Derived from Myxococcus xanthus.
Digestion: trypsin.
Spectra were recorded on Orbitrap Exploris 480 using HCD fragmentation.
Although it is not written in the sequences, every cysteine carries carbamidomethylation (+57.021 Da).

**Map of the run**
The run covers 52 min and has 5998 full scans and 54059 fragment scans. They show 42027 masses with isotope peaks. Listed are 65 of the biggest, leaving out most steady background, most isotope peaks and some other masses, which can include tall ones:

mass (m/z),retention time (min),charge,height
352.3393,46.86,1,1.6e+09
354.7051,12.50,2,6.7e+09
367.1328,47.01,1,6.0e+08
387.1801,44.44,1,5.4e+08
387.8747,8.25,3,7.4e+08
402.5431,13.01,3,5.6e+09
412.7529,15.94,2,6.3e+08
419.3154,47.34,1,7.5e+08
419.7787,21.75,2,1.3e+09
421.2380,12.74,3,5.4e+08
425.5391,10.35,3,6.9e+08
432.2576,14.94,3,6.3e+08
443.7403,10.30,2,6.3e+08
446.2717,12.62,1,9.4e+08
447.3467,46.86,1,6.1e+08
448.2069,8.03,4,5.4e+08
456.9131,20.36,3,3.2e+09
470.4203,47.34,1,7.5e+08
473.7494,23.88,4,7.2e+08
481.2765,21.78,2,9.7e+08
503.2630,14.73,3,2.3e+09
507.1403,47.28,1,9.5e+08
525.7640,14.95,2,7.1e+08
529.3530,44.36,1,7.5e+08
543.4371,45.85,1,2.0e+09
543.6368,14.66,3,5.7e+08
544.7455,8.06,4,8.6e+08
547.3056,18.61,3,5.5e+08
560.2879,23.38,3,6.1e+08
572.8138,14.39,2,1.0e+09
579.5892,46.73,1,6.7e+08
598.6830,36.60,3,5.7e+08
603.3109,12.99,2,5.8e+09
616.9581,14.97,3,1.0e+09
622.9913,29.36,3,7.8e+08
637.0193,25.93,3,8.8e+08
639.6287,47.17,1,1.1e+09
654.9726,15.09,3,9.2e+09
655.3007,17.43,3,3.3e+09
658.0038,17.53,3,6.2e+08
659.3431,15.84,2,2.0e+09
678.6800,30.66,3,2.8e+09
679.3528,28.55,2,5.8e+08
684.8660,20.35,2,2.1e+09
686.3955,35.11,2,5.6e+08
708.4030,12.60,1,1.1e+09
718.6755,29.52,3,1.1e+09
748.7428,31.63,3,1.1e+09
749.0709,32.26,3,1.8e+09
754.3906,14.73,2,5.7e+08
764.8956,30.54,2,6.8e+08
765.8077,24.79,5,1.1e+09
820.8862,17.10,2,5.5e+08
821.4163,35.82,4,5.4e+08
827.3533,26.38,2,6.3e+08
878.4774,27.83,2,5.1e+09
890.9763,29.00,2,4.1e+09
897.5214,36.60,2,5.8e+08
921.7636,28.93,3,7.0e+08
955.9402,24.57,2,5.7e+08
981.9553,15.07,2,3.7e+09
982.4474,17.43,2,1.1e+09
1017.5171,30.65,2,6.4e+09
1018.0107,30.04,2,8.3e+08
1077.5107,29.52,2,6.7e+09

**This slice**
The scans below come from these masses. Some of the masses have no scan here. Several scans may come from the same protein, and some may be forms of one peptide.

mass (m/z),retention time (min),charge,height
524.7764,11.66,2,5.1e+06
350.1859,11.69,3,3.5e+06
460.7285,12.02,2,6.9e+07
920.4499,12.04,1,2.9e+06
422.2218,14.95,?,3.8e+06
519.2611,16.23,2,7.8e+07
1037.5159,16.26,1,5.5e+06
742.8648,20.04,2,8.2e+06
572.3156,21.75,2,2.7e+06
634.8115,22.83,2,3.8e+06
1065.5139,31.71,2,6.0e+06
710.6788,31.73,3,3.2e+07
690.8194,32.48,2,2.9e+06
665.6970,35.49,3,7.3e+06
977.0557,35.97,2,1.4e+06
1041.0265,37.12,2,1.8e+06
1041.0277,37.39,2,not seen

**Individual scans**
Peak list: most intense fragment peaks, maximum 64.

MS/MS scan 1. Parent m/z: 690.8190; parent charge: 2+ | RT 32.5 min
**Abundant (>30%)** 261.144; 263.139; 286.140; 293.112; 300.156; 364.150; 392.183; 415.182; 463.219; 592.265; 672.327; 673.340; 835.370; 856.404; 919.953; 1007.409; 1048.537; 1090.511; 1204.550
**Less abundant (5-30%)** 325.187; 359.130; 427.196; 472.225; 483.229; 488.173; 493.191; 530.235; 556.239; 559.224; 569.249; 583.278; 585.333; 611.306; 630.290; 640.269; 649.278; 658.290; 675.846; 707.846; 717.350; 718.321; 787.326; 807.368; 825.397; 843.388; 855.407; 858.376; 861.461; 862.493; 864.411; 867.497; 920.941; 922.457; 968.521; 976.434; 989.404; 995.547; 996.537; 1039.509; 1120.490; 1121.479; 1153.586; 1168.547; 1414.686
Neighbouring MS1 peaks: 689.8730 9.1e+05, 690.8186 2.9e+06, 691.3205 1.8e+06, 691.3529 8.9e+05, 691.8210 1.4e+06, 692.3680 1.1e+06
Proposed peptide: VYEAEGWDGLEL
Estimated probability: 99%
From: Immunity MXAN-0049 protein domain-containing protein (MXAN_0049, Q1DG91)
Peaks accounted for: 261.144: y2; 263.139: b2; 286.140: int DGL; 300.156: int GLE; 364.150: int YEA; 392.183: b3; 415.182: int DGLE; 463.219: b4; 493.191: int YEAE; 592.265: b5; 649.278: b6; 807.368: a7; 835.370: b7; 989.404: b9-H2O; 1007.409: b9; 1120.490: b10

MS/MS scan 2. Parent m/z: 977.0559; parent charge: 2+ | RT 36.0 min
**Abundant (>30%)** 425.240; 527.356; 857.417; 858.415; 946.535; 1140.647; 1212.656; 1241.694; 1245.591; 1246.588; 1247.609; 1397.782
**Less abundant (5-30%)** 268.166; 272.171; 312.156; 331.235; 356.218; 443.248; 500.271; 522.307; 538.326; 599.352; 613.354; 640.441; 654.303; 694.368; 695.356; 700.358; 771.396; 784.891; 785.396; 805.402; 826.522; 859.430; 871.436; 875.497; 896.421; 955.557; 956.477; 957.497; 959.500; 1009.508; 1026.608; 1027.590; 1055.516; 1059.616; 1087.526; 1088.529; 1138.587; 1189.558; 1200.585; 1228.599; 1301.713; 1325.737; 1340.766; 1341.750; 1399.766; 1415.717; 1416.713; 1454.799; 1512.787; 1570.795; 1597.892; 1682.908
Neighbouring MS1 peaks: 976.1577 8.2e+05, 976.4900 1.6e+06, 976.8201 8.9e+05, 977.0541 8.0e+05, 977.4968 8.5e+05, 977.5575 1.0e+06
Proposed peptide: LIESLGVTNAEWLPVAIK
Estimated probability: 99%
From: Immunity MXAN-0049 protein domain-containing protein (MXAN_0049, Q1DG91)
Peaks accounted for: 268.166: int PVA; 331.235: y3; 356.218: b3; 425.240: b4-H2O; 443.248: b4; 527.356: y5; 538.326: b5-H2O; 613.354: b6; 640.441: y6; 826.522: y7; 955.557: y8; 1026.608: y9; 1140.647: y10; 1241.694: y11; 1340.766: y12; 1397.782: y13; 1597.892: y15
Likely interfering peptide: FGGPIGDVRDPETGLGIGTMVYGDFSIR, charge 3, m/z 976.15; its peaks: 522.307: y4; 857.417: y7; 1087.526: y9; 1245.591: y11

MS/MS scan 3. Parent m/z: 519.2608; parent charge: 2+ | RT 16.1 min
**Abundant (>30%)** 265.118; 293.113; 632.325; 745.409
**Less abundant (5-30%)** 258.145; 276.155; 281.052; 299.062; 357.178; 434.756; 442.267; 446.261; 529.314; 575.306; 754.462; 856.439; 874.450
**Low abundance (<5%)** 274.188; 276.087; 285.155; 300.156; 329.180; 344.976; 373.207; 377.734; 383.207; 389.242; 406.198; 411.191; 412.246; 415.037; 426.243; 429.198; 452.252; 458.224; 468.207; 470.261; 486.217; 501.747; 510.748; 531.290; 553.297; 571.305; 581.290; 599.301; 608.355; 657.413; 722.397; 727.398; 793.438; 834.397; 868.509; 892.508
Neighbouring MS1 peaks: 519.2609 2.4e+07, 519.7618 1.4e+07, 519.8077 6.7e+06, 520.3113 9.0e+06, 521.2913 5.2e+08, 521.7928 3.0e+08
Proposed peptide: YELGEGIEK
Estimated probability: 99%
From: Elongation factor Ts (tsf, Q1D1I0)
Peaks accounted for: 258.145: y2-H2O; 265.118: a2; 276.155: y2; 293.113: b2; 300.156: int ELG; 357.178: int LGEG; 373.207: y7++; 389.242: y3; 406.198: b3; 429.198: int ELGE; 446.261: y4; 510.748: p-NH3++; 575.306: y5; 632.325: y6; 727.398: y7-H2O; 745.409: y7; 856.439: y8-H2O; 874.450: y8
Likely interfering peptide: GLNPKPWVK, charge 2, m/z 519.81; its peaks: 285.155: b3; 529.314: y4; 657.413: y5; 754.462: y6; 793.438: b7; 868.509: y7; 892.508: b8

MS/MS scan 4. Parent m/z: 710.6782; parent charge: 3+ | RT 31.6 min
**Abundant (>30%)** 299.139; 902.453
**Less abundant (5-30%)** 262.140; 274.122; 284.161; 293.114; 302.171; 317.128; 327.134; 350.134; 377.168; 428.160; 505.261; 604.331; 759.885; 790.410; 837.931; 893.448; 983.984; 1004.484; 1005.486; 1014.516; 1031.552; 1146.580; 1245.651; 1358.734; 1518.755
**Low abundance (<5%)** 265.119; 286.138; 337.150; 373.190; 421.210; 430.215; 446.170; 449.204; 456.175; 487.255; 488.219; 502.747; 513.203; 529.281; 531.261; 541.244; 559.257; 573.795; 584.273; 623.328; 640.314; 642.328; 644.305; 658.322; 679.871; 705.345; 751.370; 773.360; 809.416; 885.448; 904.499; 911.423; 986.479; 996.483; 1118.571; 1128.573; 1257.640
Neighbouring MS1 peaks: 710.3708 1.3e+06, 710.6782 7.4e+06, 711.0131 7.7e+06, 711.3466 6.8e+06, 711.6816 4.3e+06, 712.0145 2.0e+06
Proposed peptide: YYEGVCLVDQLWVKDDK
Estimated probability: 99%
From: Elongation factor Ts (tsf, Q1D1I0)
Peaks accounted for: 262.140: y2; 265.119: int YE-CO; 274.122: int CL; 286.138: int EGV; 293.114: int YE; 299.139: a2; 317.128: int GVC; 327.134: b2; 350.134: int YEG; 373.190: int VCL; 377.168: y3; 430.215: int GVCL; 446.170: int EGVC; 449.204: int YEGV; 456.175: b3; 487.255: y4-H2O; 488.219: int CLVD; 505.261: y4; 513.203: b4; 529.281: int WVKD; 573.795: y9++; 604.331: y5; 623.328: y10++; 679.871: y11++; 751.370: y12-NH3++; 759.885: y12++; 790.410: y6; 809.416: y13++; 837.931: y14++; 893.448: y15-H2O++; 902.453: y15++; 983.984: y16++; 1031.552: y8; 1128.573: y9-H2O; 1146.580: y9; 1245.651: y10; 1358.734: y11; 1518.755: y12

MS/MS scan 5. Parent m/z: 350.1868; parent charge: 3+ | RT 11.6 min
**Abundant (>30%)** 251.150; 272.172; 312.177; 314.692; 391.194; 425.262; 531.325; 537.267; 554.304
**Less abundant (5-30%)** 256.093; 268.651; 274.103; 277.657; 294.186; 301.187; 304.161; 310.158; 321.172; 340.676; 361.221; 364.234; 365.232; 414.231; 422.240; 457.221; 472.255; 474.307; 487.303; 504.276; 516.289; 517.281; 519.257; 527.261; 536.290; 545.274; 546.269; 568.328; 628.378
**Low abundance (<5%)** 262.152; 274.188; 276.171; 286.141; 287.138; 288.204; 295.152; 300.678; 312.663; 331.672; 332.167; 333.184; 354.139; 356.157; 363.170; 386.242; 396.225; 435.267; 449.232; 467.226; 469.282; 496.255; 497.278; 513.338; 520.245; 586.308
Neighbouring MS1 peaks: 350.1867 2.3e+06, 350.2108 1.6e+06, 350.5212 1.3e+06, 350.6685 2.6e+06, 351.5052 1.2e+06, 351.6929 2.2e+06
Proposed peptide: KVGEMISER
Estimated probability: 95%
From: Elongation factor Ts (tsf, Q1D1I0)
Peaks accounted for: 286.141: int VGE; 287.138: y2-NH3; 304.161: y2; 321.172: b6-NH3++; 386.242: a4; 391.194: y3; 396.225: b4-H2O; 414.231: b4; 504.276: y4; 517.281: a5; 527.261: b5-H2O; 545.274: b5

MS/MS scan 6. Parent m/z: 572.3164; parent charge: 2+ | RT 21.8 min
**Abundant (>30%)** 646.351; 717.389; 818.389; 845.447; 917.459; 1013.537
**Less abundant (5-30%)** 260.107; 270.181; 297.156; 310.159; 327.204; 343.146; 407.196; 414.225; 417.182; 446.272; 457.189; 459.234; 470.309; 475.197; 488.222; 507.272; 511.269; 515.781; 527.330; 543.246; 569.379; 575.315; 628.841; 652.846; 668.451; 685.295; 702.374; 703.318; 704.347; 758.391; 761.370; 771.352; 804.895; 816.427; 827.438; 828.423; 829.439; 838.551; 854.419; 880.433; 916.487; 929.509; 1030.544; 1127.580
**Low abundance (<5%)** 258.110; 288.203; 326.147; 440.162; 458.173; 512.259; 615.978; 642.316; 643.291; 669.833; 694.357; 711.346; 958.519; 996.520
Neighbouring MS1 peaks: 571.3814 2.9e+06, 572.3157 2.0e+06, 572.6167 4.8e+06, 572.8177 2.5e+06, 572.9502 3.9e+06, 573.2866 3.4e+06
Proposed peptide: ILVGK[+226.0776]MEK
Estimated probability: 85%
Not ruled out: something else (15%)
From: Elongation factor Ts (tsf, Q1D1I0)
Peaks accounted for: 270.181: int LVG; 407.196: y3; 459.234: y6++; 511.269: int VGK[+226.0776]; 515.781: y7++; 543.246: int GK[+226.0776]M; 642.316: int VGK[+226.0776]M; 761.370: y4; 818.389: y5; 917.459: y6; 1030.544: y7

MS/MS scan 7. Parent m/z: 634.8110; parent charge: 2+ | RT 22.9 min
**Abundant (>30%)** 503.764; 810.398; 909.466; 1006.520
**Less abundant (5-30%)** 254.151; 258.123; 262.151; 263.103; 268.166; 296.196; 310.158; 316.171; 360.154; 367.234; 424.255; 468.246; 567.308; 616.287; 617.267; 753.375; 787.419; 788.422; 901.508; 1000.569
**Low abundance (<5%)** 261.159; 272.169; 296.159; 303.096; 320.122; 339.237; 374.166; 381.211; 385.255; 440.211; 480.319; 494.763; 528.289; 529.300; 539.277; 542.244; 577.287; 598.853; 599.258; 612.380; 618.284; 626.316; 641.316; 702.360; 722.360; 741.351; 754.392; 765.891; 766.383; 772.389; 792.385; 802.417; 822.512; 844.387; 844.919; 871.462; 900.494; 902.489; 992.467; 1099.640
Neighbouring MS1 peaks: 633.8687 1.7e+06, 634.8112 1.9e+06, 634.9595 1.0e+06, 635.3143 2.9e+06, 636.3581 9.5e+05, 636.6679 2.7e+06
Proposed peptide: DFPVGGEVSFSK
Estimated probability: 99%
From: Immunity MXAN-0049 protein domain-containing protein (MXAN_0049, Q1DG91)
Peaks accounted for: 254.151: int PVG; 263.103: b2; 360.154: b3; 381.211: y3; 440.211: int PVGGE; 468.246: y4; 494.763: y10-H2O++; 503.764: y10++; 539.277: int PVGGEV; 567.308: y5; 753.375: y7; 792.385: y8-H2O; 810.398: y8; 909.466: y9; 1006.520: y10
Likely interfering peptide: APVVIPTDVEVK, charge 2, m/z 633.87; its peaks: 268.166: b3; 367.234: b4; 480.319: b5; 787.419: y7

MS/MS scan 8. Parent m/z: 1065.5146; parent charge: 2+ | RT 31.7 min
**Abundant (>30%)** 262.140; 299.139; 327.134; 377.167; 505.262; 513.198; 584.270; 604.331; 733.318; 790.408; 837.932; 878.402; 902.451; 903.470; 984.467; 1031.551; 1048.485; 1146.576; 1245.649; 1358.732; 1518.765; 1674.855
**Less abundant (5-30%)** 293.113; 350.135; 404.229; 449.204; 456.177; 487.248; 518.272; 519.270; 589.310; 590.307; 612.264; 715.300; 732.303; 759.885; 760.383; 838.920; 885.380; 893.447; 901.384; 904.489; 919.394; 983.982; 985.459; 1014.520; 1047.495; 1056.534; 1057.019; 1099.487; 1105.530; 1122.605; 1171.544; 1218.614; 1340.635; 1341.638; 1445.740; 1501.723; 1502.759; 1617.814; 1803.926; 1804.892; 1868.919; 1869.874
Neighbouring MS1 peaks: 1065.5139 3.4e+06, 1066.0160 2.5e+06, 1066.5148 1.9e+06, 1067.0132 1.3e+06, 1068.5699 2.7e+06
Same neutral mass as scan 4, at another charge and at about the same time. Shared peaks include scan 4's y9, y10, y11, y12, y12++, y14++, y15++ and y16++.
Proposed peptide: YYEGVCLVDQLWVKDDK
Estimated probability: 99%
From: Elongation factor Ts (tsf, Q1D1I0)
Peaks accounted for: 262.140: y2; 293.113: int YE; 299.139: a2; 327.134: b2; 350.135: int YEG; 377.167: y3; 449.204: int YEGV; 456.177: b3; 487.248: y4-H2O; 505.262: y4; 513.198: b4; 584.270: a5; 604.331: y5; 612.264: b5; 759.885: y12++; 760.383: y12++ 13C; 790.408: y6; 837.932: y14++; 885.380: b7; 893.447: y15-H2O++; 902.451: y15++; 983.982: y16++; 1014.520: y8-NH3; 1031.551: y8; 1099.487: b9; 1146.576: y9; 1245.649: y10; 1358.732: y11; 1501.723: y12-NH3; 1518.765: y12; 1674.855: y14

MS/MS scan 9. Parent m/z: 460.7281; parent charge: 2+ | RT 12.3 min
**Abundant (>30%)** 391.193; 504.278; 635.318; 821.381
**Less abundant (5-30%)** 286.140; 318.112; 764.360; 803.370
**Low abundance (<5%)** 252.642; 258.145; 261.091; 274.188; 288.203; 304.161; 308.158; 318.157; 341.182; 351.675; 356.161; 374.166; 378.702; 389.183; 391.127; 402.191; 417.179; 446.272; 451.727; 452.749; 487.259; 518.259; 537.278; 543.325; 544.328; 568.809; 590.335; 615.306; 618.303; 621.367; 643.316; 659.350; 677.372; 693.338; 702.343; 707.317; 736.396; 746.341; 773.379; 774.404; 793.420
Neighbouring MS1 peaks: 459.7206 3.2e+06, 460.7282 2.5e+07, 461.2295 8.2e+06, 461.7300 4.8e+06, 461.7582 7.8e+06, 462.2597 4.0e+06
Relative to scan 5, this peptide measures about 128.10 Da lighter. The peaks in common include scan 5's y2, y3 and y4. Moved by the same mass: scan 5's b4 to 286.140 (b3 here), b5 to 417.179 (b4 here).
Proposed peptide: VGEMISER
Estimated probability: 99%
From: Elongation factor Ts (tsf, Q1D1I0)
Peaks accounted for: 252.642: y4++; 258.145: a3; 261.091: int EM; 286.140: b3; 304.161: y2; 318.112: int GEM; 374.166: y3-NH3; 389.183: a4; 391.193: y3; 402.191: y7-H2O++; 417.179: b4; 451.727: p-H2O++; 504.278: y4; 635.318: y5; 746.341: b7; 764.360: y6; 803.370: y7-H2O; 821.381: y7

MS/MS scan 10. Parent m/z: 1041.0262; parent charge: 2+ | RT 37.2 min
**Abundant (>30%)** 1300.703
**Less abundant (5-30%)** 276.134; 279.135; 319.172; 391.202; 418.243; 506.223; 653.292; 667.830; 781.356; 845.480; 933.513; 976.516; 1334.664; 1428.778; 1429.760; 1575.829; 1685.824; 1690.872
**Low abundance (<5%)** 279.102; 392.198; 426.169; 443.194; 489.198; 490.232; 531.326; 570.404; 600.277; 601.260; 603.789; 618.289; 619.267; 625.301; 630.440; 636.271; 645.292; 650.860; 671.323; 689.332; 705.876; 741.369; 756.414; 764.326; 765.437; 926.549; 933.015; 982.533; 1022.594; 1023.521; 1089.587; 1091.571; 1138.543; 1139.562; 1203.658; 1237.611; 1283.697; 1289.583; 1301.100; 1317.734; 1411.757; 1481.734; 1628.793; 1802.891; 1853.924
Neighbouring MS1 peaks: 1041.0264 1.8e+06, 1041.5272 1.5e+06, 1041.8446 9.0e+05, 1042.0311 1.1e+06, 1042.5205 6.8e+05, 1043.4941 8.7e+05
Proposed peptide: NLYDFQPNIMSNLLVSGR
Estimated probability: 99%
From: Immunity MXAN-0049 protein domain-containing protein (MXAN_0049, Q1DG91)
Peaks accounted for: 276.134: int FQ; 319.172: y3; 391.202: b3; 418.243: y4; 426.169: int YDF; 489.198: b4-NH3; 506.223: b4; 531.326: y5; 625.301: a5; 636.271: b5-NH3; 650.860: y12++; 653.292: b5; 705.876: y13-H2O++; 764.326: b6-NH3; 781.356: b6; 845.480: y8; 976.516: y9; 1089.587: y10; 1203.658: y11; 1283.697: y12-NH3; 1300.703: y12; 1411.757: y13-NH3; 1428.778: y13; 1575.829: y14; 1690.872: y15; 1853.924: y16

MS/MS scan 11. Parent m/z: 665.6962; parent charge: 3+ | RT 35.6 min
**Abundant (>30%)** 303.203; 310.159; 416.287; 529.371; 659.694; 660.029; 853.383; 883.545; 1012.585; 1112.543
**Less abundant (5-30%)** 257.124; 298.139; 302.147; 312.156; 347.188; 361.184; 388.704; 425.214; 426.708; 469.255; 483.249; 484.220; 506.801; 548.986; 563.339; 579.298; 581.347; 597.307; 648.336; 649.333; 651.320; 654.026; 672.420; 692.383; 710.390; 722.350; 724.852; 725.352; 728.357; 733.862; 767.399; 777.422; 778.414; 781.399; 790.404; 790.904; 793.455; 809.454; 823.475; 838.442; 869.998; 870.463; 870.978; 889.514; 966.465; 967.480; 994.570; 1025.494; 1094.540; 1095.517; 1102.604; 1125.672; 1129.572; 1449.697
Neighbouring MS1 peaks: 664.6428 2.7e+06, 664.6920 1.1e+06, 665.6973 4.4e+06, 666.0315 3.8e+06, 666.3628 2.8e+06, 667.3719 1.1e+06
Proposed peptide: QQGKPEAMLEK[+226.0776]ILVGK
Estimated probability: 90%
From: Elongation factor Ts (tsf, Q1D1I0)
Peaks accounted for: 257.124: b2; 298.139: int PEA; 303.203: y3; 361.184: b7-H2O++; 416.287: y4; 425.214: b4-NH3; 426.708: b8-H2O++; 483.249: b9-H2O++; 484.220: int EK[+226.0776]; 506.801: y7++; 529.371: y5; 563.339: y8++; 579.298: int LEK[+226.0776]-H2O; 581.347: int K[+226.0776]IL; 597.307: int LEK[+226.0776]; 659.694: p-H2O+++; 660.029: p-NH3+++; 710.390: int LEK[+226.0776]I; 722.350: b7-NH3; 724.852: b11-H2O++; 725.352: b11-NH3++; 733.862: b11++; 777.422: y12++; 781.399: b12-H2O++; 790.404: b12++; 790.904: b12++ 13C; 853.383: b8-NH3; 883.545: y6; 966.465: b9-NH3; 994.570: y7-H2O; 1012.585: y7; 1094.540: b10-H2O; 1095.517: b10-NH3; 1112.543: b10; 1125.672: y8; 1449.697: b11-NH3

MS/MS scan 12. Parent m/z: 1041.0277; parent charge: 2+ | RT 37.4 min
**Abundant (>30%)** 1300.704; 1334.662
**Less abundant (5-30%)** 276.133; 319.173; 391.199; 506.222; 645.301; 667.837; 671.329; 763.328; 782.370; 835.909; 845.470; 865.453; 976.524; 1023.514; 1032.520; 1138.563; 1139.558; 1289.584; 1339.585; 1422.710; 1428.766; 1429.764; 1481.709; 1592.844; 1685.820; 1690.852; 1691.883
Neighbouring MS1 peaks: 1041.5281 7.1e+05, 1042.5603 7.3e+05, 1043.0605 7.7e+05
The same precursor as scan 10 and at about the same time. Shared peaks include that scan's b3, b4, y3, y8, y9, y12, y13 and y15.
Proposed peptide: NLYDFQPNIMSNLLVSGR
Estimated probability: 90%
From: Immunity MXAN-0049 protein domain-containing protein (MXAN_0049, Q1DG91)
Peaks accounted for: 276.133: int FQ; 319.173: y3; 391.199: b3; 506.222: b4; 763.328: b6-H2O; 845.470: y8; 976.524: y9; 1032.520: p-NH3++; 1300.704: y12; 1428.766: y13; 1429.764: y13 13C; 1690.852: y15

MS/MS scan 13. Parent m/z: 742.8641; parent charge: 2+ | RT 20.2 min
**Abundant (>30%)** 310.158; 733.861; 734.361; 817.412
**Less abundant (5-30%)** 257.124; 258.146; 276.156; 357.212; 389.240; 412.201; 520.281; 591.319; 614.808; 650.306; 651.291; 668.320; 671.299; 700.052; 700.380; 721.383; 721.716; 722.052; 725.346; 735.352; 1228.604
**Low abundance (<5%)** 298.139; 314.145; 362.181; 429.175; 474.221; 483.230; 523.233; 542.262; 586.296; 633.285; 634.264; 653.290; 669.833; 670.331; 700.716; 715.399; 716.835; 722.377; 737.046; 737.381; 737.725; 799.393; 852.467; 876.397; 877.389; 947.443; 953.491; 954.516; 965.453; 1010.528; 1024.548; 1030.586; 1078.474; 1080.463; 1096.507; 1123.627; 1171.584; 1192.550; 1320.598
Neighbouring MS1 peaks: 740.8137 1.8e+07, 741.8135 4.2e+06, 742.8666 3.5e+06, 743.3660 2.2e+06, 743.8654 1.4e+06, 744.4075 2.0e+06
Proposed peptide: QQGK[+226.0776]PEAMLEK
Estimated probability: 90%
From: Elongation factor Ts (tsf, Q1D1I0)
Peaks accounted for: 257.124: b2; 258.146: y2-H2O; 276.156: y2; 298.139: int PEA; 314.145: b3; 389.240: y3; 412.201: int GK[+226.0776]; 474.221: b7-H2O++; 483.230: b7++; 520.281: y4; 542.262: int PEAML; 586.296: y8++; 591.319: y5; 614.808: y9++; 650.306: b4-H2O; 651.291: b4-NH3; 668.320: b4; 669.833: y10-H2O++; 733.861: p-H2O++; 734.361: p-NH3++; 817.412: y7; 876.397: b6-H2O; 877.389: b6-NH3; 947.443: b7-H2O; 965.453: b7; 1078.474: b8-H2O; 1171.584: y8; 1192.550: b9-NH3; 1228.604: y9; 1320.598: b10-H2O

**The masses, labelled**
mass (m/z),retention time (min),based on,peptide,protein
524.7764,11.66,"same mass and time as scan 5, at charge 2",KVGEMISER,tsf
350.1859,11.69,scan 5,KVGEMISER,tsf
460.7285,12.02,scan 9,VGEMISER,tsf
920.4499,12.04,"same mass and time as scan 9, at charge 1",VGEMISER,tsf
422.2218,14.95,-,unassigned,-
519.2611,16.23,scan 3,YELGEGIEK,tsf
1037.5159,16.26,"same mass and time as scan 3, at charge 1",YELGEGIEK,tsf
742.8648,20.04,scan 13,QQGK[+226.0776]PEAMLEK,tsf
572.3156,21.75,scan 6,ILVGK[+226.0776]MEK,tsf
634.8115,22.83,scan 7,DFPVGGEVSFSK,Immunity MXAN-0049 protein domain-containing protein (Q1DG91)
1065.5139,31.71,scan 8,YYEGVCLVDQLWVKDDK,tsf
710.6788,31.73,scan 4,YYEGVCLVDQLWVKDDK,tsf
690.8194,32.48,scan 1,VYEAEGWDGLEL,Immunity MXAN-0049 protein domain-containing protein (Q1DG91)
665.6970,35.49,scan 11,QQGKPEAMLEK[+226.0776]ILVGK,tsf
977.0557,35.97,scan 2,LIESLGVTNAEWLPVAIK,Immunity MXAN-0049 protein domain-containing protein (Q1DG91)
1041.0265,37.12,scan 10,NLYDFQPNIMSNLLVSGR,Immunity MXAN-0049 protein domain-containing protein (Q1DG91)
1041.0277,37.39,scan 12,NLYDFQPNIMSNLLVSGR,Immunity MXAN-0049 protein domain-containing protein (Q1DG91)

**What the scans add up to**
- Scans 1, 2, 7, 10 and 12: 4 peptides of Immunity MXAN-0049 protein domain-containing protein (MXAN_0049, Q1DG91). These scans cover residues 38-49, 56-73, 77-94 and 183-194 of its 194 residues.
- Scans 3, 4, 5, 6, 8, 9, 11 and 13: 7 peptides of Elongation factor Ts (tsf, Q1D1I0). These scans cover residues 132-167, 169-177 and 193-201 of its 217 residues.